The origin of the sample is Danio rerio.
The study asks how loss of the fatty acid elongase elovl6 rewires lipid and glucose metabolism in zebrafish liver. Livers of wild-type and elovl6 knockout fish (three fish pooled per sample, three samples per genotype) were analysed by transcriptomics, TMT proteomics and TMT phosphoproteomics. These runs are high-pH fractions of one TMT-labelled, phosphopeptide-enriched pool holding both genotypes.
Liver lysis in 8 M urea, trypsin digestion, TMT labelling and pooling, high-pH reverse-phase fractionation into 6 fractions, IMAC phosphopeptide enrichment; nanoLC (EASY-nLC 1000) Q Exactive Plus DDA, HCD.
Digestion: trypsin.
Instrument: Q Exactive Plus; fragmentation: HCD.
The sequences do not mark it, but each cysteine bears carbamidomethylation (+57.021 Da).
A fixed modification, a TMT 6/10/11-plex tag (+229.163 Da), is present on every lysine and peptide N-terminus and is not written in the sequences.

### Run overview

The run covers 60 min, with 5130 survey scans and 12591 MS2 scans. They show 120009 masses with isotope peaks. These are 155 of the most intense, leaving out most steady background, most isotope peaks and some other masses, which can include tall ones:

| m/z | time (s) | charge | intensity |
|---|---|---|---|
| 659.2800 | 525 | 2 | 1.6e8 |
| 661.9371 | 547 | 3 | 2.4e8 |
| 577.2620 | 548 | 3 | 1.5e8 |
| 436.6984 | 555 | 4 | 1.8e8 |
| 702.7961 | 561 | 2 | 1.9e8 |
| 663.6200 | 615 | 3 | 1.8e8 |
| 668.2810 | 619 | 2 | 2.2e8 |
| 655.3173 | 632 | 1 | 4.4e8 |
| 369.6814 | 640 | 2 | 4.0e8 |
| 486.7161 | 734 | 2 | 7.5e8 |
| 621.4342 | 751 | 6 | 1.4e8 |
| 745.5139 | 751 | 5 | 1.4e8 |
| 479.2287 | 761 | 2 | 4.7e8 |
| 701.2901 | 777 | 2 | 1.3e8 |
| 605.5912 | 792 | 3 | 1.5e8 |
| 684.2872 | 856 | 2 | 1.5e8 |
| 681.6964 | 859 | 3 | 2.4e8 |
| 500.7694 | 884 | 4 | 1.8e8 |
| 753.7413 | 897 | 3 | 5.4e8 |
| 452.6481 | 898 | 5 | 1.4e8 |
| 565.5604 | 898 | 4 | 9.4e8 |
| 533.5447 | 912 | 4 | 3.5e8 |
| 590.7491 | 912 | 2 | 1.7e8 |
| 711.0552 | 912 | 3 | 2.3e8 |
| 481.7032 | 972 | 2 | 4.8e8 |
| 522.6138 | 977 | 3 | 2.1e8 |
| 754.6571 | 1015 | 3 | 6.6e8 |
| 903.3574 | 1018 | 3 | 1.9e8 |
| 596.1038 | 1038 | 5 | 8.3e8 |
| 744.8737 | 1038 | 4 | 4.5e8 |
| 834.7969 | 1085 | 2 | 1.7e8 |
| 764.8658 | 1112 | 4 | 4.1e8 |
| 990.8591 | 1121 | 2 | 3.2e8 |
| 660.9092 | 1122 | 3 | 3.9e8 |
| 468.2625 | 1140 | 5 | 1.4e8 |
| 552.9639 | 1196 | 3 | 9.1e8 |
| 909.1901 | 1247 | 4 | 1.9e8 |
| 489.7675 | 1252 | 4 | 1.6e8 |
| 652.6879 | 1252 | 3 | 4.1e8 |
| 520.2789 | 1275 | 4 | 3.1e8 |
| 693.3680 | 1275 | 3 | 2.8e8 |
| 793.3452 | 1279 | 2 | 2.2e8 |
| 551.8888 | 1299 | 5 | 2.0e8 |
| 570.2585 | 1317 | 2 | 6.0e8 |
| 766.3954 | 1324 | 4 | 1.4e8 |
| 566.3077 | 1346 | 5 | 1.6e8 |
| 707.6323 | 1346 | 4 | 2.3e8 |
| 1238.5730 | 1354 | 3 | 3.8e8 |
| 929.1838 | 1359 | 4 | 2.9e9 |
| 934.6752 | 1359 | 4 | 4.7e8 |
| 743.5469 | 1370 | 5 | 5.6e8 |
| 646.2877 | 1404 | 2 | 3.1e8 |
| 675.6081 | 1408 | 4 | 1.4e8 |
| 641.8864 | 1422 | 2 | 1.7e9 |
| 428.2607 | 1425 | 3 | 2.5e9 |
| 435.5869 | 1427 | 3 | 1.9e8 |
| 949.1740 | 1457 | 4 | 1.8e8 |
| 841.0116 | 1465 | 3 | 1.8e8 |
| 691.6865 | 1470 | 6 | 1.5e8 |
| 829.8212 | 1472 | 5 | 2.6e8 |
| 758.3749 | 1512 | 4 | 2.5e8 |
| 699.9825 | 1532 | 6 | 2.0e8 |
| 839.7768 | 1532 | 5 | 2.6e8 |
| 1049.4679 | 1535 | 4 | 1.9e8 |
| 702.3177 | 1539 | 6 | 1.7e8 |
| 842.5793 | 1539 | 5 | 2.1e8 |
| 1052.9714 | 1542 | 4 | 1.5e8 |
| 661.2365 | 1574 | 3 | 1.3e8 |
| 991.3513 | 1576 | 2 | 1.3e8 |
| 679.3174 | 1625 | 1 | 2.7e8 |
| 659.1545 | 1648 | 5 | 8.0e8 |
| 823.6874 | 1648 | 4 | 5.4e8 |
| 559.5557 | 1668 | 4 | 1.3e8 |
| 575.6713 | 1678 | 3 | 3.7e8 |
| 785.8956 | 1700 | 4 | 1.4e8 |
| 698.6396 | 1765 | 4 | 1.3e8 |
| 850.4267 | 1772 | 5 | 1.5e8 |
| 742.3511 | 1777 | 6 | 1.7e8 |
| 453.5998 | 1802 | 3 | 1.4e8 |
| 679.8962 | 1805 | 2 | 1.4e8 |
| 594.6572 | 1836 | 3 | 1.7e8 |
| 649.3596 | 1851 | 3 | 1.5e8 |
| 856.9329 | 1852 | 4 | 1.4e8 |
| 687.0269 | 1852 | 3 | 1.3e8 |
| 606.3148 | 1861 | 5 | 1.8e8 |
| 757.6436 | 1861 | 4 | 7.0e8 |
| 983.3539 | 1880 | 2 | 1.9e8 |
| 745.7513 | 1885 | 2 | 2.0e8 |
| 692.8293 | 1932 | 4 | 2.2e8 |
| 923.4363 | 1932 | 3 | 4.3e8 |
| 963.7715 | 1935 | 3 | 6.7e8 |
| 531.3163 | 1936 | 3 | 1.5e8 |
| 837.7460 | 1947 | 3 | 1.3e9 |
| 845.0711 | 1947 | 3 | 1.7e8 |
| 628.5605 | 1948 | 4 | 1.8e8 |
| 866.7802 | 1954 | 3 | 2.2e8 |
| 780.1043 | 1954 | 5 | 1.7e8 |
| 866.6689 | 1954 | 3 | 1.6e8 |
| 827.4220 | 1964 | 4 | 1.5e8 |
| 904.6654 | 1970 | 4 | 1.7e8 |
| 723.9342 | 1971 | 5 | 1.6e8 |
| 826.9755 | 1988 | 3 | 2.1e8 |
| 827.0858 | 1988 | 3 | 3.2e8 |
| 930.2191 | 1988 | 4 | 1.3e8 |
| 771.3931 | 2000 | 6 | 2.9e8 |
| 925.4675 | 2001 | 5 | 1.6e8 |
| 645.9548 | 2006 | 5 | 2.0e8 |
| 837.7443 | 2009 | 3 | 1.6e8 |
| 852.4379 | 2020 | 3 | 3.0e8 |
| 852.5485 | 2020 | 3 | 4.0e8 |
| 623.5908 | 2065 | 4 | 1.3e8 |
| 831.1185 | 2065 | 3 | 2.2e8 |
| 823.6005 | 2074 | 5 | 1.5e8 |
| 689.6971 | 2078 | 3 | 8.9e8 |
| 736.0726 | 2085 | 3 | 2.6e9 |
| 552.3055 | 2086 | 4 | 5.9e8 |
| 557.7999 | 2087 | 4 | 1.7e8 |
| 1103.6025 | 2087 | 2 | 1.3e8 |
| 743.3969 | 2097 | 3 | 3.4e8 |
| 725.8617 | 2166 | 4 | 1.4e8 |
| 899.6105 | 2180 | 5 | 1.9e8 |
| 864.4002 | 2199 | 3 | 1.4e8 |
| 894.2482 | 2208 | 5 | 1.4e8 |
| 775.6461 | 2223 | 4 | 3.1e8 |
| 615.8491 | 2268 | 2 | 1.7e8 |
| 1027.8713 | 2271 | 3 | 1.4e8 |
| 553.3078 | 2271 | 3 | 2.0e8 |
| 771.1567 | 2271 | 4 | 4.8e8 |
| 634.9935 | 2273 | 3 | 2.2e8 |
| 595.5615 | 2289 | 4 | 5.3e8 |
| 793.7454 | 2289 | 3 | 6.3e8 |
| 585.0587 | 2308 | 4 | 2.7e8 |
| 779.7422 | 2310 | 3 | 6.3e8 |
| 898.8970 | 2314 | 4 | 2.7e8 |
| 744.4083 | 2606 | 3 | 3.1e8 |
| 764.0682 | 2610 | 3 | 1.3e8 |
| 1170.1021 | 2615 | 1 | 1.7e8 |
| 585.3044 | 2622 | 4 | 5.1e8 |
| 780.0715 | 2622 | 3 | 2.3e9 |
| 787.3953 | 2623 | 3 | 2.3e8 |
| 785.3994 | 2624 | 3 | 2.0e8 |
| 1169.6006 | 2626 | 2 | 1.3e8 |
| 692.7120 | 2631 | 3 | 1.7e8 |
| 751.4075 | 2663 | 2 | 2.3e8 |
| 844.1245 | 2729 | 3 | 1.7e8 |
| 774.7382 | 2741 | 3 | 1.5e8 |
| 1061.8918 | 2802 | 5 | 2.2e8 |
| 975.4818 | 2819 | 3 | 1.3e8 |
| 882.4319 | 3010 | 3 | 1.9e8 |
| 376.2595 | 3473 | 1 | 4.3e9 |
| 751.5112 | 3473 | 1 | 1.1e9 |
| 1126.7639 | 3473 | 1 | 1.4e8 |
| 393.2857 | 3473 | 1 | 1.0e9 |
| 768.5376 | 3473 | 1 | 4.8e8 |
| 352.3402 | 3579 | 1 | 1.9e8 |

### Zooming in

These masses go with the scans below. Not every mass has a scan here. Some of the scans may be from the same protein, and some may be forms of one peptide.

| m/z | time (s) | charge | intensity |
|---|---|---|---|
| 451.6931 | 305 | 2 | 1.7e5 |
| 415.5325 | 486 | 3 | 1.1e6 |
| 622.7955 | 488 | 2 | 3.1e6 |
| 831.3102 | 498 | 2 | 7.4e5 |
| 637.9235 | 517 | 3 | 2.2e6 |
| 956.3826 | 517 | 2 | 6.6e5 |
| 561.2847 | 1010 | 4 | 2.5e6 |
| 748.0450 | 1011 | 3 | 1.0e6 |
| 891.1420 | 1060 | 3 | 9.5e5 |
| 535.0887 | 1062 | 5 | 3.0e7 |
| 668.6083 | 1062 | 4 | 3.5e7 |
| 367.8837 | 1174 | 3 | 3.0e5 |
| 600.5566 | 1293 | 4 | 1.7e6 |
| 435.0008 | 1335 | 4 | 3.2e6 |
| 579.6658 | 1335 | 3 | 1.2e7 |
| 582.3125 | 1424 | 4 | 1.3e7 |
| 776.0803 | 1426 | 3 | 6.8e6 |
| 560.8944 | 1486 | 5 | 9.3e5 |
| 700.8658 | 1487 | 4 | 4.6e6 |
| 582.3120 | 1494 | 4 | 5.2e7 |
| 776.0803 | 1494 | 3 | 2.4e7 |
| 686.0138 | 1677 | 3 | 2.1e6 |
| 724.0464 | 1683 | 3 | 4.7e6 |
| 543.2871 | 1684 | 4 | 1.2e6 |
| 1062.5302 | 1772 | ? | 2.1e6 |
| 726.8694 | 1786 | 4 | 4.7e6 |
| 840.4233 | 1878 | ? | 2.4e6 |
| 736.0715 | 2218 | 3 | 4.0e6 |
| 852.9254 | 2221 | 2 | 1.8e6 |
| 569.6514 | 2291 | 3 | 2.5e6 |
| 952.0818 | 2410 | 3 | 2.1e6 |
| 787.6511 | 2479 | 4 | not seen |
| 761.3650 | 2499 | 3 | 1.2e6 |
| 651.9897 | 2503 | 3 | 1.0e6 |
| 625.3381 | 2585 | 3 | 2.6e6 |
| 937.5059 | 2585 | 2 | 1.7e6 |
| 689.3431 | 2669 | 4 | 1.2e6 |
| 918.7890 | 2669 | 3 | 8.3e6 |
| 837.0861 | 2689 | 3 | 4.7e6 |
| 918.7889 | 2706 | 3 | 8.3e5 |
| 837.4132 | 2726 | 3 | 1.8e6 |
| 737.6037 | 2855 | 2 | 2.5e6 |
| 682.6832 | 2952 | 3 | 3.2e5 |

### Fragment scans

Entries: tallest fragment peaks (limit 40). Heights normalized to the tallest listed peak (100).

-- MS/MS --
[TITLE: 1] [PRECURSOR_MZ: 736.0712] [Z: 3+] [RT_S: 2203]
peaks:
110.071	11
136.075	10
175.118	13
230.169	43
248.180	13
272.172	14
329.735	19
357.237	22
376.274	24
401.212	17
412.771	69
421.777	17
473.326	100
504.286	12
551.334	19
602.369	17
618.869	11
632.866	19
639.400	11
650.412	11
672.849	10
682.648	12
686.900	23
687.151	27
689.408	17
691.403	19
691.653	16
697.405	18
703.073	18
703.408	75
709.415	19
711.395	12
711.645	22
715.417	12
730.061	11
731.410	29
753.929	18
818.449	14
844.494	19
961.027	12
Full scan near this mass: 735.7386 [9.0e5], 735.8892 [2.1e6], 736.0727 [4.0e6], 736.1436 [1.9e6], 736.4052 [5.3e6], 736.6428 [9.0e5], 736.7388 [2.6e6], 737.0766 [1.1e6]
Marked peaks: y1 +K 376.274, y2 +P 473.326, b2++ +KA 329.735, precursor-NH3+++ 730.061, tag ion 230.169
Match: KALDSDDEDERPK as its M+1 isotope 30%
Source protein: Protein IWS1 homolog isoform X1 (iws1, A0A8M1RRH3), if the peptide is right

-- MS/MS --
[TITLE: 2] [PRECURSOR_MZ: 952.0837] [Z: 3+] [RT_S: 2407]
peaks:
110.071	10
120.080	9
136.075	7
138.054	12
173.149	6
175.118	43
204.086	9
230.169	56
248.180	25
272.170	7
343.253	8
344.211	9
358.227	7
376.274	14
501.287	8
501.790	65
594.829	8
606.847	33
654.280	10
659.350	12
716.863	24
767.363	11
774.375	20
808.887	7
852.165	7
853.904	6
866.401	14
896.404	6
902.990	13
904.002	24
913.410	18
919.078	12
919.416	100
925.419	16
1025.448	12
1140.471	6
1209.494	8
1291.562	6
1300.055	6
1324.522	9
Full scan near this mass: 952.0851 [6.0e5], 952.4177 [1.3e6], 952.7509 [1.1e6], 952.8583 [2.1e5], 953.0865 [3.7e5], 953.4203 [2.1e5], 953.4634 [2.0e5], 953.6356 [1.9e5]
Marked peaks: y1 +R 175.118, y5 654.280, y6 +I 767.363, y7 +E 896.404, y8 +E 1025.448, y9 +D 1140.471, b1 +N 344.211, b4++ +WKD 501.790, b5++ +W 594.829, b6++ +E 659.350, b7++ +D 716.863, b8++ +D 774.375, y10-H3PO4 1209.494, y11-H3PO4 1324.522, b9-H3PO4++ 808.887, b10-H3PO4++ 866.401, b17-H3PO4++ 1291.562, precursor-H3PO4+++ 919.416, immonium Y 136.075, tag ion 230.169
Match: NWKDWEDDS[Phospho]DEEISNYDR 99%
Source protein: Prostaglandin E synthase 3b isoform X1 (ptges3b, A0AC58IJH2)

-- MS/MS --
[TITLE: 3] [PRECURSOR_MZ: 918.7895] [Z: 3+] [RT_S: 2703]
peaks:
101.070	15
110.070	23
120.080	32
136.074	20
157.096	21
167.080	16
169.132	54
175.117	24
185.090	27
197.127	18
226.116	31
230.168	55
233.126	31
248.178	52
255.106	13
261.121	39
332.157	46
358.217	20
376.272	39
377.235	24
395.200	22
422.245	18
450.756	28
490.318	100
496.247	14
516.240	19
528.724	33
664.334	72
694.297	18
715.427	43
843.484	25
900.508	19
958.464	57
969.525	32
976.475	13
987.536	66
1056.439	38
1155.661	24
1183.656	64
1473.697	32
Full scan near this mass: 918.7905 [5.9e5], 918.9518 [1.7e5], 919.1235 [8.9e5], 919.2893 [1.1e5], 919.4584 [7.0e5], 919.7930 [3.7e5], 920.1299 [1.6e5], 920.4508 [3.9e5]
Marked peaks: y1 +R 175.117, y3 +GY 395.200, y4 +T 496.247, y6 +PA 664.334, y9 +PQS[Phospho] 1056.439, y9++ 528.724, y12++ +PYA 694.297, b1 +F 377.235, b2 +L 490.318, b4 +PQ 715.427, b5 +Q 843.484, b6 +G 900.508, b7 +S 987.536, b9 +PV 1183.656, y9-H3PO4 958.464, y14-H3PO4 1473.697, b7-H2O 969.525, a9 1155.661, int(SP-CO) 157.096, int(SP-H2O) 167.080, int(PV-CO) 169.132, int(SP) 185.090, int(PV) 197.127, int(PQ) 226.116, int(PY-CO) 233.126, int(PY) 261.121, int(PYA) 332.157, int(PSPYA) 516.240, immonium Q 101.070, immonium F 120.080, immonium Y 136.074, tag ion 230.168
Match: FLPQQGSPVPSPYAPQS[Phospho]PATGYR 99%
Source protein: Nipped-B-like protein A (nipbla, F5HSE3)

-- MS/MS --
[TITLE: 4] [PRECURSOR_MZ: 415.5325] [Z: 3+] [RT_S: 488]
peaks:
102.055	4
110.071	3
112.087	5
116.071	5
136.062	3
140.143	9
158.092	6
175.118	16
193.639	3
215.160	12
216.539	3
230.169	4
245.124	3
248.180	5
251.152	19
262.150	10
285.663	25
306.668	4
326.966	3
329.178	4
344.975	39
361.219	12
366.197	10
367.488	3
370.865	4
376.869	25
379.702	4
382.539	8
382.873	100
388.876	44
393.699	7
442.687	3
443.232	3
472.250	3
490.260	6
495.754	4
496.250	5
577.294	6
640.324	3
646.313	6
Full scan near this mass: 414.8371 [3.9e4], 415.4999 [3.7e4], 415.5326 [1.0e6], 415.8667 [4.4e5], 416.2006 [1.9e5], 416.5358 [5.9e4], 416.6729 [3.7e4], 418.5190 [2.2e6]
Marked peaks: y1 +R 175.118, y2 +S 262.150, y3 +V 361.219, y4 +E 490.260, y5 +S 577.294, b1++ +R 193.639, b2++ +D 251.152, b5++ +S[Phospho]SE 442.687, y1-NH3 158.092, y2-NH3 245.124, y4-H2O 472.250, y6-H3PO4 646.313, b3-H3PO4++ 285.663, b4-H3PO4++ 329.178, b5-H3PO4++ 393.699, b6-H3PO4++ 443.232, precursor-H3PO4+++ 382.873, immonium E 102.055, immonium R-NH3 112.087, tag ion 230.169
Match: RDS[Phospho]SEVSR 98%
Source protein: Integrator complex subunit 1 (ints1, A0ACD6B7E6)

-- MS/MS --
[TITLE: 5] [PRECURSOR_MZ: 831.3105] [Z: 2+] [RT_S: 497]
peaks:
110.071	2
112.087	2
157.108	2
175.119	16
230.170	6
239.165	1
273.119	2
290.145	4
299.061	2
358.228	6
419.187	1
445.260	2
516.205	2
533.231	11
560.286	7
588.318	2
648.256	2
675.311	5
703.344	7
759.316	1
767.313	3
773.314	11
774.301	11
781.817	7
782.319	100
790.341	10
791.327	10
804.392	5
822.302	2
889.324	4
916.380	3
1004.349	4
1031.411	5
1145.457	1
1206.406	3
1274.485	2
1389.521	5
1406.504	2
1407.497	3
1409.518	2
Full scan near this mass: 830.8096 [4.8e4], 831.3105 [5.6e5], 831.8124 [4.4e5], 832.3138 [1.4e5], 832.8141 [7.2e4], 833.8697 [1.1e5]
Marked peaks: y1 +R 175.119, y2 +D 290.145, y3 +E 419.187, y4 +N 533.231, y5 +D 648.256, b1 +Q 358.228, b2 +S 445.260, b3 +D 560.286, b4 +D 675.311, b5 +D 790.341, y1-H2O 157.108, y2-NH3 273.119, y4-NH3 516.205, y7-H3PO4 774.301, y8-H3PO4 889.324, y9-H3PO4 1004.349, y11-H3PO4 1206.406, b5-NH3 773.314, b7-H3PO4 916.380, b8-H3PO4 1031.411, b9-H3PO4 1145.457, b10-H3PO4 1274.485, b11-H3PO4 1389.521, precursor-H3PO4++ 782.319, precursor-H2O++ 822.302, immonium R-NH3 112.087, tag ion 230.170
Match: QSDDDGS[Phospho]DNEDR 99%
Source protein: Protein IWS1 homolog isoform X1 (iws1, A0A8M1RRH3)

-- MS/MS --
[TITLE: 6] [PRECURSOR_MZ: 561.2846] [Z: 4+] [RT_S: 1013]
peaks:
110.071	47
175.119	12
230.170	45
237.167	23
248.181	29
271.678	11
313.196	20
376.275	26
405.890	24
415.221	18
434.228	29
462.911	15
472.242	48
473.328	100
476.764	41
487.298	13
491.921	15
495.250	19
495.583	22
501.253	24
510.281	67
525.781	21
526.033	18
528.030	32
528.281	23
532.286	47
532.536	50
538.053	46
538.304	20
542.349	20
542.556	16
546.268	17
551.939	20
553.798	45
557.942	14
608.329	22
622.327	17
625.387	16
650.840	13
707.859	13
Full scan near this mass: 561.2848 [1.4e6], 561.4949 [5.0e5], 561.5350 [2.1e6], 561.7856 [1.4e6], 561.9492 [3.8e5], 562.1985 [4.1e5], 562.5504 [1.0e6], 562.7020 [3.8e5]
Marked peaks: y1 +K 376.275, y2 +P 473.328, y2++ 237.167, b5++ 510.281, b6++ +S 553.798, b7++ +H 622.327, b7+++ 415.221, b8++ +G 650.840, b8+++ 434.228, b9++ +N 707.859, b9+++ 472.242, b10+++ +S 501.253, y3-H3PO4 542.349, y3-H3PO4++ 271.678, immonium H 110.071, tag ion 230.170
Match: AMKDDSHGNSTS[Phospho]PK 98%
Source protein: N-acylneuraminate cytidylyltransferase A (cmasa, Q0E671)

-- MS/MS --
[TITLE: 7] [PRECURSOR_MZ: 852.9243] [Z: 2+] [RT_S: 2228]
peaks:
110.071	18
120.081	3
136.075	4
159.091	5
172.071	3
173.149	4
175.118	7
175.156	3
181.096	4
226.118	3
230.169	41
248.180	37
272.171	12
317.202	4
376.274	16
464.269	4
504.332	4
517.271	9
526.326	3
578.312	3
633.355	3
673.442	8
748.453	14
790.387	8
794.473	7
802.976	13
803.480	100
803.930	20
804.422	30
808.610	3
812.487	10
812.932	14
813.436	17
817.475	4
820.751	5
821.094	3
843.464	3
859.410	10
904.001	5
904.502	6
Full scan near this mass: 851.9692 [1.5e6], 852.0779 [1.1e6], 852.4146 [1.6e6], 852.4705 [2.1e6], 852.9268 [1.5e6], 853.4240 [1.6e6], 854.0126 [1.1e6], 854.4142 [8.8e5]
Marked peaks: y1 +K 376.274, y2 +Q 504.332, y4 +PF 748.453, b1 +S 317.202, b2 +F 464.269, b4 +GG 578.312, b6 +PD 790.387, y5-H3PO4 817.475, b7-H3PO4 859.410, precursor-H3PO4++ 803.930, immonium F 120.081, tag ion 230.169
Match: SFGGPDS[Phospho]PFQK 99%
Source protein: Arf-GAP with SH3 domain, ANK repeat and PH domain-containing protein 3 (unm_sa1614, A0A8M2BGM9)

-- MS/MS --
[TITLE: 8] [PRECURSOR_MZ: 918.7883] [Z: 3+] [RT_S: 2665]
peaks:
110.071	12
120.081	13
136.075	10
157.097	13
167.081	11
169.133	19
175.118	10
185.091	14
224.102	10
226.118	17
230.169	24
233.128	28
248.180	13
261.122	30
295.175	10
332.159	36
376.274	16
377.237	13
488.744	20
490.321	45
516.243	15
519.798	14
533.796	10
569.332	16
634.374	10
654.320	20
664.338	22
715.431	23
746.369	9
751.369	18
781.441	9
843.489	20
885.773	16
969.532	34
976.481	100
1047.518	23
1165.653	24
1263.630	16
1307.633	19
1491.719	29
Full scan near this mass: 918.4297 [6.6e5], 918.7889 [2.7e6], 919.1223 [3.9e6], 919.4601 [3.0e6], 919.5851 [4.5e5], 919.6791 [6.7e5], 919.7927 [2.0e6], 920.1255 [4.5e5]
Same precursor as scan 3. A modification may sit on another residue here, which would move the fragments between the two sites. The peaks in common include scan 3's b1, b2, b4, b5, y1 and y6.
Marked peaks: y1 +R 175.118, y6 664.338, y7 +S 751.369, y9 +PQ 976.481, y9++ 488.744, y10 +A 1047.518, y12 +PY 1307.633, y12++ 654.320, y14 +PS 1491.719, y14++ 746.369, b1 +F 377.237, b2 +L 490.321, b4 +PQ 715.431, b5 +Q 843.489, b9 1263.630, b7-H3PO4 969.532, b9-H3PO4 1165.653, int(PS-CO) 157.097, int(PS-H2O) 167.081, int(PS) 185.091, int(PQ) 226.118, int(PY-CO) 233.128, int(PY) 261.122, int(PYA) 332.159, int(PSPYA) 516.243, immonium F 120.081, immonium Y 136.075, tag ion 230.169
Match: FLPQQGS[Phospho]PVPSPYAPQSPATGYR 99%
Source protein: Nipped-B-like protein A (nipbla, F5HSE3)

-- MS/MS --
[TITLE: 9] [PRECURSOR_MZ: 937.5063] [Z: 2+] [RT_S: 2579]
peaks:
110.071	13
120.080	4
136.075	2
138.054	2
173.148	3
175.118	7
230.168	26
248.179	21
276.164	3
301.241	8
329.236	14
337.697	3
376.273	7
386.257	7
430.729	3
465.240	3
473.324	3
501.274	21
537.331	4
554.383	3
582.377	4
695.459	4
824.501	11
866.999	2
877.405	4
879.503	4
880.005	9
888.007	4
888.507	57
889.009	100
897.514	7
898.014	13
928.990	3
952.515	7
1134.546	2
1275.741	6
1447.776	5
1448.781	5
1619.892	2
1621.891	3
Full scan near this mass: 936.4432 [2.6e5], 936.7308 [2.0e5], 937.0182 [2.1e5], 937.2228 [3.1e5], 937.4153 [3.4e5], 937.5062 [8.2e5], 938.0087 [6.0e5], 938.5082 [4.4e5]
Marked peaks: y1 +R 175.118, y2 +T 276.164, y4 +PQ 501.274, b1 +V 329.236, b2 +G 386.257, b4 +PV 582.377, b5 +L 695.459, b6 +E 824.501, y9-H3PO4 952.515, y14-H3PO4 1447.776, b11-H3PO4 1275.741, a1 301.241, a4 554.383, precursor-H3PO4++ 888.507, precursor-NH3++ 928.990, tag ion 230.168, precursor-H3PO4++ iso1 889.009, y14-H3PO4 iso1 1448.781
Match: VGPVLEPLTAS[Phospho]PQTR 95%
Source protein: Bromodomain-containing protein 4 (brd4, F1R5H6)

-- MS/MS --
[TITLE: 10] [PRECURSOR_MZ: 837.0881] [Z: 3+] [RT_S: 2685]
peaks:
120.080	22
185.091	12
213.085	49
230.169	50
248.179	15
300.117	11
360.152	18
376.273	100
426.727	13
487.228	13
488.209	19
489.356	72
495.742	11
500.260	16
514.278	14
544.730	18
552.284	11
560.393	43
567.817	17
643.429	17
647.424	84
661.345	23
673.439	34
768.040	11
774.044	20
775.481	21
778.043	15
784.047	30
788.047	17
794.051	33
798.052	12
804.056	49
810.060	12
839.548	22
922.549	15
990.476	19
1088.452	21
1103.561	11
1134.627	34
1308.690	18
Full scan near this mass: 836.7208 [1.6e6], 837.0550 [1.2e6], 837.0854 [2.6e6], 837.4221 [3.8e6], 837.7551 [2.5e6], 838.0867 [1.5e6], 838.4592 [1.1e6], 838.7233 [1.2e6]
Marked peaks: y1 +K 376.273, y2 +L 489.356, y3 +A 560.393, y4 +S 647.424, y5 +Q 775.481, y6 +F 922.549, y8 +PD 1134.627, y8++ 567.817, y10 +SS 1308.690, b7 1088.452, b3-H3PO4 514.278, b4-H3PO4 661.345, b7-H3PO4 990.476, b8-H3PO4 1103.561, int(SP) 185.091, int(PD) 213.085, int(SPD) 300.117, int(PDF) 360.152, int(PDFQ) 488.209, immonium F 120.080, tag ion 230.169
Match: SQS[Phospho]FTNNISSPDFQSALK 60%; S[Phospho]QSFTNNISSPDFQSALK 30%; SQSFT[Phospho]NNISSPDFQSALK 10%
Same sequence; the site is what is uncertain.
Source protein: Centrosomal protein of 170 kDa protein B isoform X1 (cep170ba, A0A8M6YT69)

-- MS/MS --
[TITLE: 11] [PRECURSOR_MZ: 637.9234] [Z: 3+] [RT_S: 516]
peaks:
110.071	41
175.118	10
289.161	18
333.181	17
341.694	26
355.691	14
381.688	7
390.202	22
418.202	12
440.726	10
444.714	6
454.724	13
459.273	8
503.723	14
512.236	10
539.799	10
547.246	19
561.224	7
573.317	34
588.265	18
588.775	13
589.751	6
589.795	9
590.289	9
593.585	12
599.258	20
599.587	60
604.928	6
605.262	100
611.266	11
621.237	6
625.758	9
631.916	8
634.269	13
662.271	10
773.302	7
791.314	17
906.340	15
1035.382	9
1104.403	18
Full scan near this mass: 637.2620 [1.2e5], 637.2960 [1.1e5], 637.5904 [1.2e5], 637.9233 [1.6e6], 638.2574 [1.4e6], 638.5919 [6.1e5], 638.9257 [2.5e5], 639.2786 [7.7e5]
Marked peaks: y1 +R 175.118, y3 +GG 289.161, y4 +E 418.202, y5 +E 547.246, y6 +D 662.271, y7 +E 791.314, y8 +D 906.340, y9 +E 1035.382, b2 +TQ 459.273, b3 +N 573.317, b4++ +H 355.691, b7++ +S[Phospho]ED 561.224, y7-H2O 773.302, y11-H3PO4++ 621.237, b5-H3PO4++ 390.202, b6-H3PO4++ 454.724, b7-H3PO4++ 512.236, b9-H3PO4++ 634.269, precursor-H3PO4+++ 605.262, precursor-H2O+++ 631.916, immonium H 110.071
Match: TQNHS[Phospho]EDEDEEGGR 99%
Source protein: Protein IWS1 homolog isoform X1 (iws1, A0A8M1RRH3)

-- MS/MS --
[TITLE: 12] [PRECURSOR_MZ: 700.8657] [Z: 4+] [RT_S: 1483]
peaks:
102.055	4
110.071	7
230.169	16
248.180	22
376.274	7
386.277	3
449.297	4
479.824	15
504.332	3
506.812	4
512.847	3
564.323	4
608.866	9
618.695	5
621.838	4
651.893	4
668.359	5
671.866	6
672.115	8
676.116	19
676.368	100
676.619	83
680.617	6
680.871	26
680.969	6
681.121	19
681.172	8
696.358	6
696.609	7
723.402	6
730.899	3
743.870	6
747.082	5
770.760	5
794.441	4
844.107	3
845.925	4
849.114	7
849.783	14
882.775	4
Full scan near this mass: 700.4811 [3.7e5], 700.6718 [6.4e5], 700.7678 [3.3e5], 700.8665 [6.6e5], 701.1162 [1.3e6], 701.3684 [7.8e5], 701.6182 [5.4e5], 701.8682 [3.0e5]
Marked peaks: y1 +K 376.274, y2 +Q 504.332, y4++ +PK 479.824, y6++ +EE 608.866, y8++ +ED 730.899, y10++ +DD 845.925, b3++ +KAL 386.277, b5-H3PO4++ 449.297, b6-H3PO4++ 506.812, b7-H3PO4++ 564.323, b8-H3PO4++ 621.838, b10-H3PO4++ 743.870, precursor-H3PO4++++ 676.368, precursor-H2O++++ 696.358, precursor-NH3++++ 696.609, immonium E 102.055, tag ion 230.169, precursor-H3PO4++++ iso1 676.619
Match: KALGS[Phospho]DDDEDEEPKQK 99%
Source protein: Protein IWS1 homolog isoform X1 (iws1, A0A8M1RRH3)

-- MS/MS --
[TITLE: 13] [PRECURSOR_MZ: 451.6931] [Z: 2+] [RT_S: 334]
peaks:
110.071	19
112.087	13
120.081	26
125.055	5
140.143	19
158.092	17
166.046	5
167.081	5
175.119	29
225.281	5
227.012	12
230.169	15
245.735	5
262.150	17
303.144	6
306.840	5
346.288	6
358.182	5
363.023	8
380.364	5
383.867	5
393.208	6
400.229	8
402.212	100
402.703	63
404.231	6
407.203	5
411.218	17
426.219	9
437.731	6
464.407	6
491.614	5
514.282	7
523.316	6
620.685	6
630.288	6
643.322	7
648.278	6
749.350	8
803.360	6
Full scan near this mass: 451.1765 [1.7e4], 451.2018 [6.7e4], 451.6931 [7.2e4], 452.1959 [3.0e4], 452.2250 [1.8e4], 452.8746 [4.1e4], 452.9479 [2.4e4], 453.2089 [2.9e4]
Marked peaks: -
Match: none found

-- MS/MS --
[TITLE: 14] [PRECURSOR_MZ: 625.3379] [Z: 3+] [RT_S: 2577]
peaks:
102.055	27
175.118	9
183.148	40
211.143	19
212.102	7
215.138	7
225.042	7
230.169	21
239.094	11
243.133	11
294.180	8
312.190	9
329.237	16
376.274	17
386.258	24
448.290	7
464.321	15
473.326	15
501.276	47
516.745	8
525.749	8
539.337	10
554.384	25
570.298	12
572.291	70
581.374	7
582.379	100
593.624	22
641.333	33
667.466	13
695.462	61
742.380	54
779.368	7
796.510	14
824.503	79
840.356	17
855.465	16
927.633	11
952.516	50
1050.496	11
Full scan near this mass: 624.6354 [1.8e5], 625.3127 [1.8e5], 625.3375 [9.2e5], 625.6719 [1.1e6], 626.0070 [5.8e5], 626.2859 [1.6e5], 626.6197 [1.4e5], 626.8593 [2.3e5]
Same neutral mass as scan 9, at another charge and at about the same time. Recurring here: that scan's b1, b2, b4, b5, b6, y1 and y4.
Marked peaks: y1 +R 175.118, y4 +PQT 501.276, y7 +TAS[Phospho] 840.356, y9 +PL 1050.496, y9++ 525.749, b1 +V 329.237, b2 +G 386.258, b4 +PV 582.379, b5 +L 695.462, b6 +E 824.503, y5-H3PO4 570.298, y6-H3PO4 641.333, y7-H3PO4 742.380, y8-H3PO4 855.465, y9-H3PO4 952.516, y9-H2O++ 516.745, a4 554.384, a5 667.466, a6 796.510, int(PL-CO) 183.148, int(PL) 211.143, int(LT) 215.138, int(LE) 243.133, int(PLT-H2O) 294.180, int(PLT) 312.190, immonium E 102.055, tag ion 230.169
Match: VGPVLEPLTAS[Phospho]PQTR 99%
Source protein: Bromodomain-containing protein 4 (brd4, F1R5H6)

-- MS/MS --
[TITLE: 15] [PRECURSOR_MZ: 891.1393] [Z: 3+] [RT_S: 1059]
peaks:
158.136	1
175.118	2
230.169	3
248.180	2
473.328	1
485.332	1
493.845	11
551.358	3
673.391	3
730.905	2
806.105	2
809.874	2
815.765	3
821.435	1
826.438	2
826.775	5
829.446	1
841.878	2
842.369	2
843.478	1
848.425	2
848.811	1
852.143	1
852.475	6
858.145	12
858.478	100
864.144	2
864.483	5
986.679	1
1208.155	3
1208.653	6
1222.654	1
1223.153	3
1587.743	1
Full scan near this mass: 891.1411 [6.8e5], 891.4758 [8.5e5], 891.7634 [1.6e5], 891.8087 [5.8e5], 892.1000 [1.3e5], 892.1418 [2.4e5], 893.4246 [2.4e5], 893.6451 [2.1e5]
Marked peaks: y2 +PK 473.328, y4 +KR 986.679, y4++ 493.845, y5++ +D 551.358, y7++ +ED 673.391, y8++ +D 730.905, y4-NH3++ 485.332, y11-H3PO4++ 829.446, b11-H3PO4 1587.743, precursor-H3PO4+++ 858.478, tag ion 230.169
Match: AKEEAGS[Phospho]DEDDKRPK 90%
Source protein: Protein IWS1 homolog isoform X1 (iws1, A0A8M1RRH3)

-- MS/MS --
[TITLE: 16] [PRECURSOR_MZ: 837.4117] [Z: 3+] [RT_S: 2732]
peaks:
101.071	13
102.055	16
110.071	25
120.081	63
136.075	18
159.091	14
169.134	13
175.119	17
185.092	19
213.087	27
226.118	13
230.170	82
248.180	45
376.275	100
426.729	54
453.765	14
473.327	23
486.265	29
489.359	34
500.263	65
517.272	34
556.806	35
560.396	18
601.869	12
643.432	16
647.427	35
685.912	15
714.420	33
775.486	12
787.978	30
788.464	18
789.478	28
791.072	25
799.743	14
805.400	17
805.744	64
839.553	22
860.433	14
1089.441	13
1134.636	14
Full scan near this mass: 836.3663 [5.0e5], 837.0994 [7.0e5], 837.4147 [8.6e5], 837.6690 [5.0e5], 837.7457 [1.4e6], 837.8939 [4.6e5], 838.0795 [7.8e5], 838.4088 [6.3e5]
Marked peaks: y1 +K 376.275, y2 +L 489.359, y3 +A 560.396, y4 +S 647.427, y5 +Q 775.486, y8 +PDF 1134.636, b7 1089.441, immonium Q 101.071, immonium F 120.081, tag ion 230.170
Match: SQS[Phospho]FTN[Deamidated]NISSPDFQSALK 40%; SQS[Phospho]FTNN[Deamidated]ISSPDFQSALK 40%; SQ[Deamidated]S[Phospho]FTNNISSPDFQSALK 5%
Source protein: Centrosomal protein of 170 kDa protein B isoform X1 (cep170ba, A0A8M6YT69)

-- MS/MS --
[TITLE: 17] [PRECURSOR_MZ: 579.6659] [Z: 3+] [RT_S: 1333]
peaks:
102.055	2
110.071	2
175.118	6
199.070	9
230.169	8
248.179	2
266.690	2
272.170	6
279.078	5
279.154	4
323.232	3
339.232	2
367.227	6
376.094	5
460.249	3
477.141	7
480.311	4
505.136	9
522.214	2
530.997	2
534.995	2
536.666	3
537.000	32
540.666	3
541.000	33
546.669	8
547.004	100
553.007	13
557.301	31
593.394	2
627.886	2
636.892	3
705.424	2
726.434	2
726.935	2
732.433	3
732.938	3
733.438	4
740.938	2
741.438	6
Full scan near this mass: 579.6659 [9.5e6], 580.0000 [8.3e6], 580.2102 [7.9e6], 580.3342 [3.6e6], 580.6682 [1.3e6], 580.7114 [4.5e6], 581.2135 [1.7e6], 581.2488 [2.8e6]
Marked peaks: y1 +R 175.118, y2++ +K 266.690, y3++ +I 323.232, b1 +H 367.227, b2 +I 480.311, b3 +I 593.394, y10-H3PO4++ 636.892, a1 339.232, precursor-H3PO4+++ 547.004, immonium H 110.071, tag ion 230.169
Match: HIIS[Phospho]GTSSIKR 35%; HIISGTSS[Phospho]IKR 25%; HIISGTS[Phospho]SIKR 25%; HIISGT[Phospho]SSIKR 15%
Same sequence; the site is what is uncertain.
Source protein: NEDD4-binding protein 3 isoform X1 (n4bp3, A0AC58H8X7)

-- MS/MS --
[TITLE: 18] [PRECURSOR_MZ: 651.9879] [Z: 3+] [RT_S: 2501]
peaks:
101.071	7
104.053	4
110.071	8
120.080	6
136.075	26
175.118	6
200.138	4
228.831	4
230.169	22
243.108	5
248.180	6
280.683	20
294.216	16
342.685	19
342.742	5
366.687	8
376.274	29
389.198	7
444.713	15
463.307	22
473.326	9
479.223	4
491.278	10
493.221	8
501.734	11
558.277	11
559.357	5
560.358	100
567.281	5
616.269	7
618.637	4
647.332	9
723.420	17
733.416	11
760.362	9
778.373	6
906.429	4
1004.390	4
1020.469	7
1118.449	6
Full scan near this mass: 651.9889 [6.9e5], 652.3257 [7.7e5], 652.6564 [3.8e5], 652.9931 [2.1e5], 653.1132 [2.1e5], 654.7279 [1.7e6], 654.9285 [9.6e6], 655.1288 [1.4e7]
Marked peaks: y1 +K 376.274, y2 +S 463.307, y3 +P 560.358, y3++ 280.683, y4 +Y 723.420, b2 +NF 491.278, b7 1118.449, b4-H3PO4 647.332, b5-H3PO4 778.373, b6-H3PO4 906.429, b7-H3PO4 1020.469, int(QN) 243.108, immonium Q 101.071, immonium M 104.053, immonium F 120.080, immonium Y 136.075, tag ion 230.169
Match: NFSS[Phospho]MQNLYPSK 55%; NFS[Phospho]SMQNLYPSK 45%
Same sequence; the site is what is uncertain.
Source protein: NEDD4-binding protein 3 isoform X1 (n4bp3, A0AC58H8X7)

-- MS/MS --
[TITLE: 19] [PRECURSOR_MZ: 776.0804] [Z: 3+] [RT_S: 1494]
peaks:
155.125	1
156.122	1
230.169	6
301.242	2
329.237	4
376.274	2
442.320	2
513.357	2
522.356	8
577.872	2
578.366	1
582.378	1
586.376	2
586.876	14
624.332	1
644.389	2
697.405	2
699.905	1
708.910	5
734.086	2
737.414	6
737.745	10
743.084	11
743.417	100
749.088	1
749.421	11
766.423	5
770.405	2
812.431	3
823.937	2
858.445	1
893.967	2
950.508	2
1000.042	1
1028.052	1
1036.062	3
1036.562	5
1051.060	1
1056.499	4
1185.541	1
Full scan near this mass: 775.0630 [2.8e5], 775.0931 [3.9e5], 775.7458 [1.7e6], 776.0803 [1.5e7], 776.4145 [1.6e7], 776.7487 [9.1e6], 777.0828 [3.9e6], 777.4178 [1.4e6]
Marked peaks: y1 +K 376.274, y5++ 522.356, y6++ +E 586.876, y7++ +D 644.389, y8++ +E 708.910, y9++ +D 766.423, y10++ +D 823.937, b1 +V 329.237, b2 +L 442.320, b3 +A 513.357, y6-H2O++ 577.872, y6-NH3++ 578.366, y8-H2O++ 699.905, y11-H3PO4++ 858.445, y12-H3PO4++ 893.967, y13-H3PO4++ 950.508, b4-H3PO4 582.378, b5-H3PO4 697.405, b6-H3PO4 812.431, b8-H3PO4 1056.499, b9-H3PO4 1185.541, a1 301.242, precursor-H3PO4+++ 743.417, precursor-NH3+++ 770.405, tag ion 230.169
Match: VLAS[Phospho]DDEDEGPKRK 99%
Source protein: Protein IWS1 homolog isoform X1 (iws1, A0A8M1RRH3)

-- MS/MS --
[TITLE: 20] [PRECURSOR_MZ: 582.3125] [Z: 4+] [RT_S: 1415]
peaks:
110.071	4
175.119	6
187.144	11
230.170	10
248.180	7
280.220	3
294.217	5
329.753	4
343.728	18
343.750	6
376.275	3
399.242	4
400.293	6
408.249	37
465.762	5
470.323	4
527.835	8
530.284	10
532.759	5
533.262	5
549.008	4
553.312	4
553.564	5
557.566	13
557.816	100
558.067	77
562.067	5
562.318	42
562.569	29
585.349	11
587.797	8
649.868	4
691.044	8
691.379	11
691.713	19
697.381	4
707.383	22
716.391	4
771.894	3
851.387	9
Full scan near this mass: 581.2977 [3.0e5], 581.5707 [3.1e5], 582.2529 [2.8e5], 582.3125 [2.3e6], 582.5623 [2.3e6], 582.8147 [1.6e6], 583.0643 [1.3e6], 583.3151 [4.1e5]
Marked peaks: y1 +R 175.119, y4++ +GPK 343.728, y5++ +E 408.249, y6++ +D 465.762, y7++ +E 530.284, y8++ +D 587.797, b1++ +K 294.217, b2++ +V 343.750, b3++ +L 400.293, y5-H2O++ 399.242, b5-H3PO4++ 470.323, b6-H3PO4++ 527.835, b7-H3PO4++ 585.349, b8-H3PO4++ 649.868, b9-H3PO4++ 707.383, precursor-H3PO4++++ 557.816, tag ion 230.170, precursor-H3PO4++++ iso1 558.067
Match: KVLAS[Phospho]DDEDEGPKR 99%
Source protein: Protein IWS1 homolog isoform X1 (iws1, A0A8M1RRH3)

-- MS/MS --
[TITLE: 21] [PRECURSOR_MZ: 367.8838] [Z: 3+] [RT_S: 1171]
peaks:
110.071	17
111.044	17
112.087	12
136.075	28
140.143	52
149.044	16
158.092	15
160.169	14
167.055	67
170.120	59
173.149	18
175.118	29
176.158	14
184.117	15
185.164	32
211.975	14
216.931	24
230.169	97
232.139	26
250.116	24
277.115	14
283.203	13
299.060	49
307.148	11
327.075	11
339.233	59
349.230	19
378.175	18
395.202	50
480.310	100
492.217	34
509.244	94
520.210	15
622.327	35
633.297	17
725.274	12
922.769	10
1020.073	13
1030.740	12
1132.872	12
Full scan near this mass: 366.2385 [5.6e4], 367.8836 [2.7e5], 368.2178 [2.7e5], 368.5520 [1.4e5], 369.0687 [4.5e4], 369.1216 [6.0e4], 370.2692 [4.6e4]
Marked peaks: y1 +R 175.118, y2 +G 232.139, y3 +Y 395.202, y4 +N 509.244, y5 +L 622.327, b1++ +H 184.117, b2 +I 480.310, y1-NH3 158.092, y3-NH3 378.175, y4-NH3 492.217, a1 339.233, immonium H 110.071, immonium R-NH3 112.087, immonium Y 136.075, tag ion 230.169
Match: HILNYGR 99%
Source protein: Mitochondrial-processing peptidase subunit beta (uqcrc1, Q6PBH6)

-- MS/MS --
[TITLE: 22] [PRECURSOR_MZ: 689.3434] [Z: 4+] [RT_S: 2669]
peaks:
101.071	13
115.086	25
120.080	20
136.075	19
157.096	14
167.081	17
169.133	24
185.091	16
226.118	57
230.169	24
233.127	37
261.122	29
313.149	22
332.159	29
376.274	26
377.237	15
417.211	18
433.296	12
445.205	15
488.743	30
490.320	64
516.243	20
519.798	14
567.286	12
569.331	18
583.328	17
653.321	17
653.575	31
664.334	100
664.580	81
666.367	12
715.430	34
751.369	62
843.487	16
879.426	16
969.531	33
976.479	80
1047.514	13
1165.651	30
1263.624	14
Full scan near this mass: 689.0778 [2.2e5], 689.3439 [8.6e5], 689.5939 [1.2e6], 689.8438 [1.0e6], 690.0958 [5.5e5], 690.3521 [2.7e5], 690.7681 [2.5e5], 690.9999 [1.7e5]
The same neutral mass as scan 8, at another charge and at about the same time. The peaks in common include that scan's b4, b5, b9, y6, y7, y9, y9++ and y10.
Marked peaks: y5 567.286, y6 +P 664.334, y7 +S 751.369, y8 +Q 879.426, y9 +P 976.479, y9++ 488.743, y10 +A 1047.514, b1 +F 377.237, b2 +L 490.320, b4 +PQ 715.430, b5 +Q 843.487, b9 1263.624, b7-H3PO4 969.531, b9-H3PO4 1165.651, int(PS-CO) 157.096, int(PS-H2O) 167.081, int(PS) 185.091, int(PQ) 226.118, int(PY-CO) 233.127, int(PY) 261.122, int(PQS) 313.149, int(PYA) 332.159, int(PSPY) 445.205, int(PSPYA) 516.243, immonium Q 101.071, immonium F 120.080, immonium Y 136.075, tag ion 230.169
Match: FLPQQGS[Phospho]PVPSPYAPQSPATGYR 98%
Source protein: Nipped-B-like protein A (nipbla, F5HSE3)

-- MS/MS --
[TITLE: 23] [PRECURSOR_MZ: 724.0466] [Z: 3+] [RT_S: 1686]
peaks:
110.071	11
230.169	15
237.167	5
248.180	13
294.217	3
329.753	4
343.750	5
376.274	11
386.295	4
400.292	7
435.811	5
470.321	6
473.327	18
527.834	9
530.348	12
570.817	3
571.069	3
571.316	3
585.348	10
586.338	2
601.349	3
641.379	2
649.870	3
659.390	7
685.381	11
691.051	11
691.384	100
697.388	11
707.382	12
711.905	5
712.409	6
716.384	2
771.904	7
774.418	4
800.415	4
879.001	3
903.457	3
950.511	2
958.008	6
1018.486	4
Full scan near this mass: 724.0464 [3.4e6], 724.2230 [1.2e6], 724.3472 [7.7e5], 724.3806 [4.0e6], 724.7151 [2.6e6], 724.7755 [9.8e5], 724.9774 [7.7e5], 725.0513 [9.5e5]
Against scan 20, the neutral mass is about 156.10 Da lighter. Recurring here: scan 20's b1++, b2++ and b3++.
Marked peaks: y1 +K 376.274, y2 +P 473.327, y2++ 237.167, y3 +G 530.348, y4 +E 659.390, y5 +D 774.418, y6 +E 903.457, y7 +D 1018.486, b1++ +K 294.217, b2++ +V 343.750, b3++ +L 400.292, b4++ +A 435.811, y4-H2O 641.379, b5-H3PO4++ 470.321, b6-H3PO4++ 527.834, b7-H3PO4++ 585.348, b8-H3PO4++ 649.870, b9-H3PO4++ 707.382, b10-H3PO4++ 771.904, b11-H3PO4++ 800.415, precursor-H3PO4+++ 691.384, tag ion 230.169
Match: KVLAS[Phospho]DDEDEGPK 99%
Source protein: Protein IWS1 homolog isoform X1 (iws1, A0A8M1RRH3)

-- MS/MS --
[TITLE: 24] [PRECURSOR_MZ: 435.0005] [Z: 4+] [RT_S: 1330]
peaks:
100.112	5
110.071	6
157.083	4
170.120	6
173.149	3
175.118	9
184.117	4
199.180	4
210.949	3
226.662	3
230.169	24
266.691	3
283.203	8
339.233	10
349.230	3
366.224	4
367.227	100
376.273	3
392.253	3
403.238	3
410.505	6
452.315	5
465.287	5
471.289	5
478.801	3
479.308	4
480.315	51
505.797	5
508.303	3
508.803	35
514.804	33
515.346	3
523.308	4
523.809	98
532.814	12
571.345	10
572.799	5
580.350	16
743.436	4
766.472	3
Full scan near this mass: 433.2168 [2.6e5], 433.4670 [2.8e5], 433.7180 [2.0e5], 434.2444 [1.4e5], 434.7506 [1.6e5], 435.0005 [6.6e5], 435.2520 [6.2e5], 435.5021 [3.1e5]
Marked peaks: y1 +R 175.118, y2++ +K 266.691, y8++ 572.799, b1 +H 367.227, b1++ 184.117, b2 +I 480.315, y2-NH3 515.346, y8-H3PO4++ 523.809, y9-H3PO4++ 580.350, a1 339.233, a2 452.315, precursor-H3PO4++++ 410.505, immonium H 110.071, tag ion 230.169
Match: HIISGTS[Phospho]SIKR 35%; HIIS[Phospho]GTSSIKR 25%; HIISGTSS[Phospho]IKR 20%; HIISGT[Phospho]SSIKR 15%
Same sequence; the site is what is uncertain.
Source protein: NEDD4-binding protein 3 isoform X1 (n4bp3, A0AC58H8X7)

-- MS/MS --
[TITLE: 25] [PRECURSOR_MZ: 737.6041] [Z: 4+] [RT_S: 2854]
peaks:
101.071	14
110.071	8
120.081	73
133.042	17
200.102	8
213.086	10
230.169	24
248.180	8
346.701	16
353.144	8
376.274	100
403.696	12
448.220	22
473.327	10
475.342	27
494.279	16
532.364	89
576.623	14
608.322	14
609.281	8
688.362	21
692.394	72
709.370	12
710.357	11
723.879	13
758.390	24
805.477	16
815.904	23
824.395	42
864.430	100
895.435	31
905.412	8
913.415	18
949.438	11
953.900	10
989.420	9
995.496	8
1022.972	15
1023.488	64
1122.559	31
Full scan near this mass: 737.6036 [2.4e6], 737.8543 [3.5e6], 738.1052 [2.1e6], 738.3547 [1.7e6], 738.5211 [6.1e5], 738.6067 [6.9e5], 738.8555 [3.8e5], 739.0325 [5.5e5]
Marked peaks: -
Match: no reliable match

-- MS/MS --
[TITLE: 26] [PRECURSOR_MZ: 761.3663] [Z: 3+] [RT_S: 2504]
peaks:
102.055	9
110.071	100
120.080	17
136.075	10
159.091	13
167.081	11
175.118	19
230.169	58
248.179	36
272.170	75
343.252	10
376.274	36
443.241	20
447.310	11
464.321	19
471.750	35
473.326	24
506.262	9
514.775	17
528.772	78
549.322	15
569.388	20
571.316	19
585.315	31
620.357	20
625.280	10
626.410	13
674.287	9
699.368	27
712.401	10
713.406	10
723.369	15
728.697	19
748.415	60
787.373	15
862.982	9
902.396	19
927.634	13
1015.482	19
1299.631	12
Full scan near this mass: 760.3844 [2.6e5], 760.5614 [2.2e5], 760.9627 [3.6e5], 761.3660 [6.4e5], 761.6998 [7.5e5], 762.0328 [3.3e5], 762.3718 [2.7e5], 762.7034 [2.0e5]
Marked peaks: y1 +R 175.118, y2 +P 272.170, b3 +TAF 549.322, b4 +A 620.357, b5 +Q 748.415, b6++ +H 443.241, b7++ +G 471.750, b8++ +N 528.772, b9++ +I 585.315, b11++ +ID 699.368, y6-H3PO4 674.287, y7-H3PO4 787.373, y8-H3PO4 902.396, y9-H3PO4 1015.482, y12-H3PO4 1299.631, precursor-H3PO4+++ 728.697, immonium H 110.071, immonium F 120.080, tag ion 230.169
Match: TAFAQHGNIIDLSMDS[Phospho]PR 85%; TAFAQHGNIIDLS[Phospho]MDSPR 10%
Same sequence; the site is what is uncertain.
Source protein: Negative elongation factor E (nelfe, Q1LWQ2)

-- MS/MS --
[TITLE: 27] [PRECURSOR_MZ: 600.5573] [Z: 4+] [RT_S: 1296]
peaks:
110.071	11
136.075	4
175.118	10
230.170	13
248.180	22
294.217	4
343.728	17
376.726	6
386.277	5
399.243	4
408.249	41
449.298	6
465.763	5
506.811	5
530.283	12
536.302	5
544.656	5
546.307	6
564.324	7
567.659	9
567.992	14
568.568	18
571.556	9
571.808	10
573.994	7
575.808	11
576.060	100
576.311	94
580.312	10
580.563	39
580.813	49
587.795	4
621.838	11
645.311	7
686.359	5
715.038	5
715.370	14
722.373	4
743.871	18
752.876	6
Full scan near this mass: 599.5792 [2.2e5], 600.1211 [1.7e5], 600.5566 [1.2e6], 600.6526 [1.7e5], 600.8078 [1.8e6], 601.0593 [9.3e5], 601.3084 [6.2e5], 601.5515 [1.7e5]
Marked peaks: y1 +R 175.118, y4++ +GPK 343.728, y5++ +E 408.249, y6++ +D 465.763, y7++ +E 530.283, y8++ +D 587.795, y9++ +D 645.311, b1++ +K 294.217, b3++ +AL 386.277, y5-H2O++ 399.243, b5-H3PO4++ 449.298, b6-H3PO4++ 506.811, b7-H3PO4++ 564.324, b8-H3PO4++ 621.838, b9-H3PO4++ 686.359, b10-H3PO4++ 743.871, precursor-H3PO4++++ 576.060, tag ion 230.170, precursor-H3PO4++++ iso1 576.311
Match: KALGS[Phospho]DDDEDEGPKR 99%
Source protein: Protein IWS1 homolog isoform X1 (iws1, A0A8M1RRH3)

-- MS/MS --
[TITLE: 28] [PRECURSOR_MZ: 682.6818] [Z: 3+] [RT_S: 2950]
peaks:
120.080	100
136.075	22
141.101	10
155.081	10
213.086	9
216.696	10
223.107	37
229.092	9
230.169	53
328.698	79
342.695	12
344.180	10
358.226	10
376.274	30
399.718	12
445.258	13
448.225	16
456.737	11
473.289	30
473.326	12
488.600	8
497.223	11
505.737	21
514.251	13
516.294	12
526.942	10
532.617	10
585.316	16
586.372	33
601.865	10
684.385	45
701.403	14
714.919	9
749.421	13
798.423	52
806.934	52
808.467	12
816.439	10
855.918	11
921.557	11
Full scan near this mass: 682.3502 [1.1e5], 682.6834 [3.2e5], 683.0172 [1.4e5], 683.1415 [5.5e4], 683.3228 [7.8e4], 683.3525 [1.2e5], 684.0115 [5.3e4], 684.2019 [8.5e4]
Marked peaks: y2 +FG 223.107, y5 +KDL 808.467, y6 +L 921.557, b1 +Q 358.226, b2 +S 445.258, b3 +A 516.294, b11++ 855.918, b4-H3PO4 585.316, b5-H3PO4 684.385, b10-H3PO4++ 749.421, b11-H3PO4++ 806.934, int(NN) 229.092, int(KD) 473.289, int(DLK) 586.372, int(DLKD) 701.403, immonium F 120.080, tag ion 230.169
Match: QSAS[Phospho]VNNDLKDLFG 99%
Source protein: Novel protein (scyl2, Q1L881)

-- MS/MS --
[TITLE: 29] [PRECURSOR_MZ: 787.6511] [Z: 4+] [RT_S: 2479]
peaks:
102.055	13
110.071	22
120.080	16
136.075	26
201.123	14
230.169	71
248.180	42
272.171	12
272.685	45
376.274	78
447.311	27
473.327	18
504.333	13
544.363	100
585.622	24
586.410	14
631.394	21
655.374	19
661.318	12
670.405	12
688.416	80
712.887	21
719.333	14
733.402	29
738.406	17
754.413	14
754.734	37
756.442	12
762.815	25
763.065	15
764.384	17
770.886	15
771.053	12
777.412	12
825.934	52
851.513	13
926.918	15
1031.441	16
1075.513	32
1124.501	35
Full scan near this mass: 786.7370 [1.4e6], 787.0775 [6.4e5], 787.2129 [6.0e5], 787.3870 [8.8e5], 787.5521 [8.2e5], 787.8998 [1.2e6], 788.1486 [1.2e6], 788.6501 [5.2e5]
Marked peaks: y1 +K 376.274, y2 +A 447.311, y3 +P 544.363, y3++ 272.685, y4 +S 631.394, y5 +G 688.416, b5 719.333, b16++ 1124.501, y5-H2O 670.405, b8-H3PO4 1031.441, b13-H2O++ 926.918, b16-H3PO4++ 1075.513, int(TV) 201.123, immonium E 102.055, immonium Y 136.075, tag ion 230.169
Match: SSEGEQDS[Phospho]PDKATVYDIVGSPAK 85%
Source protein: Nipped-B-like protein A (nipbla, F5HSE3)

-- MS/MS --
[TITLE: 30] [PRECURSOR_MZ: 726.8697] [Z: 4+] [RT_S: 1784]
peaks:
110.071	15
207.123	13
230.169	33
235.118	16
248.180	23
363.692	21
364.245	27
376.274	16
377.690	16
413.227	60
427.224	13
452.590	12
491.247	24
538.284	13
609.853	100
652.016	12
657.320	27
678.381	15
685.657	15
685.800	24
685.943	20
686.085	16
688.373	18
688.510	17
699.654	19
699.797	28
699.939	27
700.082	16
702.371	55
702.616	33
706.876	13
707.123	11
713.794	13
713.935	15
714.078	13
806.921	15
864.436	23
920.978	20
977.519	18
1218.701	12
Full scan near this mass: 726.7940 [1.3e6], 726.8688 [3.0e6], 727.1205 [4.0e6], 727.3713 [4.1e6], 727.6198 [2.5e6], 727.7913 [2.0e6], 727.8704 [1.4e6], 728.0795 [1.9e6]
Marked peaks: y1 +K 376.274, y6 1218.701, y6++ 609.853, y7++ +H 678.381, y7+++ 452.590, y9++ +CP 806.921, y9+++ 538.284, y10++ +D 864.436, y11++ +I 920.978, y12++ +L 977.519, y12+++ 652.016, b2 +TC 491.247, b4-H3PO4 657.320, precursor-H3PO4++++ 702.371, int(PH-CO) 207.123, int(PH) 235.118, immonium H 110.071, tag ion 230.169, precursor-H3PO4++++ iso1 702.616
Match: TCPS[Phospho]PVLIDCPHPNCNKK 99%
Source protein: Zinc finger protein 609b isoform X1 (znf609b, A0AB32TZM6)

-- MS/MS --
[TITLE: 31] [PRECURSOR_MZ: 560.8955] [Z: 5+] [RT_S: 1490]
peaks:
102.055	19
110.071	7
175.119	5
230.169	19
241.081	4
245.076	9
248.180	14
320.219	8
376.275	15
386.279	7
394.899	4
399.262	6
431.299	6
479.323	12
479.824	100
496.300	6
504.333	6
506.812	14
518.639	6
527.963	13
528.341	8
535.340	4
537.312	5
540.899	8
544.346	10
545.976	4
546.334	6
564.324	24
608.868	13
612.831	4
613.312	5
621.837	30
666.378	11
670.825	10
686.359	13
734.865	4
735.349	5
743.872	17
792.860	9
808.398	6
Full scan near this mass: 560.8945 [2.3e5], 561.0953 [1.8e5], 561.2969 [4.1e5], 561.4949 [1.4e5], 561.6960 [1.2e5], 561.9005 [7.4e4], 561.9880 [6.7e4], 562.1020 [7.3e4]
Same neutral mass as scan 12, at another charge and at about the same time. The peaks in common include scan 12's b3++, y1, y2, y4++ and y6++.
Marked peaks: y1 +K 376.275, y2 +Q 504.333, y3++ +K 431.299, y4++ +P 479.824, y4+++ 320.219, y5++ +E 544.346, y6++ +E 608.868, y7++ +D 666.378, b3++ +KAL 386.279, b7++ 613.312, b8++ +D 670.825, b9++ +E 735.349, b10++ +D 792.860, y5-H2O++ 535.340, b6-H3PO4++ 506.812, b7-H3PO4++ 564.324, b8-H3PO4++ 621.837, b9-H3PO4++ 686.359, b10-H3PO4++ 743.872, b11-H3PO4++ 808.398, int(DE) 245.076, immonium E 102.055, tag ion 230.169
Match: KALGS[Phospho]DDDEDEEPKQK 99%
Source protein: Protein IWS1 homolog isoform X1 (iws1, A0A8M1RRH3)

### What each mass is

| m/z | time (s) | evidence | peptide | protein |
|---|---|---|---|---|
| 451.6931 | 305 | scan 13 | no label | - |
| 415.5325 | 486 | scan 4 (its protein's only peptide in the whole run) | RDS[Phospho]SEVSR | ints1 (rests on one peptide) |
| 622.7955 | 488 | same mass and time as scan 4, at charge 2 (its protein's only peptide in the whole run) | RDS[Phospho]SEVSR | ints1 (rests on one peptide) |
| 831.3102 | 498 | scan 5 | QSDDDGS[Phospho]DNEDR | iws1 |
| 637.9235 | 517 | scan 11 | TQNHS[Phospho]EDEDEEGGR | iws1 |
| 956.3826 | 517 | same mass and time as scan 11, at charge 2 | TQNHS[Phospho]EDEDEEGGR | iws1 |
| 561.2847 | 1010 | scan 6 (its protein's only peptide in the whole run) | AMKDDSHGNSTS[Phospho]PK | cmasa (rests on one peptide) |
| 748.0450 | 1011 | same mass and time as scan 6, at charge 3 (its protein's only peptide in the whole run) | AMKDDSHGNSTS[Phospho]PK | cmasa (rests on one peptide) |
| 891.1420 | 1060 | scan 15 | AKEEAGS[Phospho]DEDDKRPK | iws1 |
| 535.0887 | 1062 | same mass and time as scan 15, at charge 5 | AKEEAGS[Phospho]DEDDKRPK | iws1 |
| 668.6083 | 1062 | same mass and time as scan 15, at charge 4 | AKEEAGS[Phospho]DEDDKRPK | iws1 |
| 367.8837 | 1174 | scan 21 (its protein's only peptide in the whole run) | HILNYGR | uqcrc1 (rests on one peptide) |
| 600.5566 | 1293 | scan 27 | KALGS[Phospho]DDDEDEGPKR | iws1 |
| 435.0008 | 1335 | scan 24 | HIISGTS[Phospho]SIKR (site uncertain) | n4bp3 |
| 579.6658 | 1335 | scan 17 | HIIS[Phospho]GTSSIKR (site uncertain) | n4bp3 |
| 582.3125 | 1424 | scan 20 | KVLAS[Phospho]DDEDEGPKR | iws1 |
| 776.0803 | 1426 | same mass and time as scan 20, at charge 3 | KVLAS[Phospho]DDEDEGPKR | iws1 |
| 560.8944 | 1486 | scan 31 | KALGS[Phospho]DDDEDEEPKQK | iws1 |
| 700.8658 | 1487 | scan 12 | KALGS[Phospho]DDDEDEEPKQK | iws1 |
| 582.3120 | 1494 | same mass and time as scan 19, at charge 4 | VLAS[Phospho]DDEDEGPKRK | iws1 |
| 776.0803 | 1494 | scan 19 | VLAS[Phospho]DDEDEGPKRK | iws1 |
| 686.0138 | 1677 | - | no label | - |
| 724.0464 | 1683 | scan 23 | KVLAS[Phospho]DDEDEGPK | iws1 |
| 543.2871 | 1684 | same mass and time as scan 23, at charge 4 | KVLAS[Phospho]DDEDEGPK | iws1 |
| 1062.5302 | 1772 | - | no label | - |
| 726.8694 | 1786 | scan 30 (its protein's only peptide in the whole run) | TCPS[Phospho]PVLIDCPHPNCNKK | znf609b (rests on one peptide) |
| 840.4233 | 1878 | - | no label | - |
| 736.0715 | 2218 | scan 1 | KALDSDDEDERPK as its M+1 isotope (only a guess) | iws1, if the peptide is right |
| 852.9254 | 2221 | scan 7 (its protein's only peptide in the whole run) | SFGGPDS[Phospho]PFQK | Arf-GAP with SH3 domain, ANK repeat and PH domain-containing protein 3 (A0A8M2BGM9) (rests on one peptide) |
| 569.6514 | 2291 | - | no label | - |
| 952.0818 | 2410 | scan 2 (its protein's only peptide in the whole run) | NWKDWEDDS[Phospho]DEEISNYDR | ptges3b (rests on one peptide) |
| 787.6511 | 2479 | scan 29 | SSEGEQDS[Phospho]PDKATVYDIVGSPAK | nipbla |
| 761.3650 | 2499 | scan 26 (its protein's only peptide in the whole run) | TAFAQHGNIIDLSMDS[Phospho]PR (site uncertain) | nelfe (rests on one peptide) |
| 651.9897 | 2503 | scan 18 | NFSS[Phospho]MQNLYPSK (site uncertain) | n4bp3 |
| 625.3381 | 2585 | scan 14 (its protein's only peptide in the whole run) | VGPVLEPLTAS[Phospho]PQTR | brd4 (rests on one peptide) |
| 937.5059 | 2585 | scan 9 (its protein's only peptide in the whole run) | VGPVLEPLTAS[Phospho]PQTR | brd4 (rests on one peptide) |
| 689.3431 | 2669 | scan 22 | FLPQQGS[Phospho]PVPSPYAPQSPATGYR | nipbla |
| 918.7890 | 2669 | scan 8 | FLPQQGS[Phospho]PVPSPYAPQSPATGYR | nipbla |
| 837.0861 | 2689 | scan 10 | SQS[Phospho]FTNNISSPDFQSALK (site uncertain) | cep170ba |
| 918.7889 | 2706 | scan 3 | FLPQQGSPVPSPYAPQS[Phospho]PATGYR | nipbla |
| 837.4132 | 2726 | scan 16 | SQS[Phospho]FTN[Deamidated]NISSPDFQSALK (uncertain) | cep170ba |
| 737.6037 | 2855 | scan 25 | no label | - |
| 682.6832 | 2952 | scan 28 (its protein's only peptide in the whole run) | QSAS[Phospho]VNNDLKDLFG | scyl2 (rests on one peptide) |

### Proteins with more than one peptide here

- Scans 3, 8, 22 and 29: 2 peptides of Nipped-B-like protein A (nipbla, F5HSE3). These scans cover residues 173-195 and 271-293 of its 2381 residues.
- Scans 5, 11, 12, 15, 19, 20, 23, 27 and 31: 8 peptides of Protein IWS1 homolog isoform X1 (iws1, A0A8M1RRH3). These scans cover residues 30-41, 115-128, 147-161, 208-223, 271-285 and 315-329 of its 824 residues. Scan 1 may belong here too.
- Scans 17, 18 and 24: 2 peptides of NEDD4-binding protein 3 isoform X1 (n4bp3, A0AC58H8X7). These scans cover residues 91-101 and 152-163 of its 634 residues.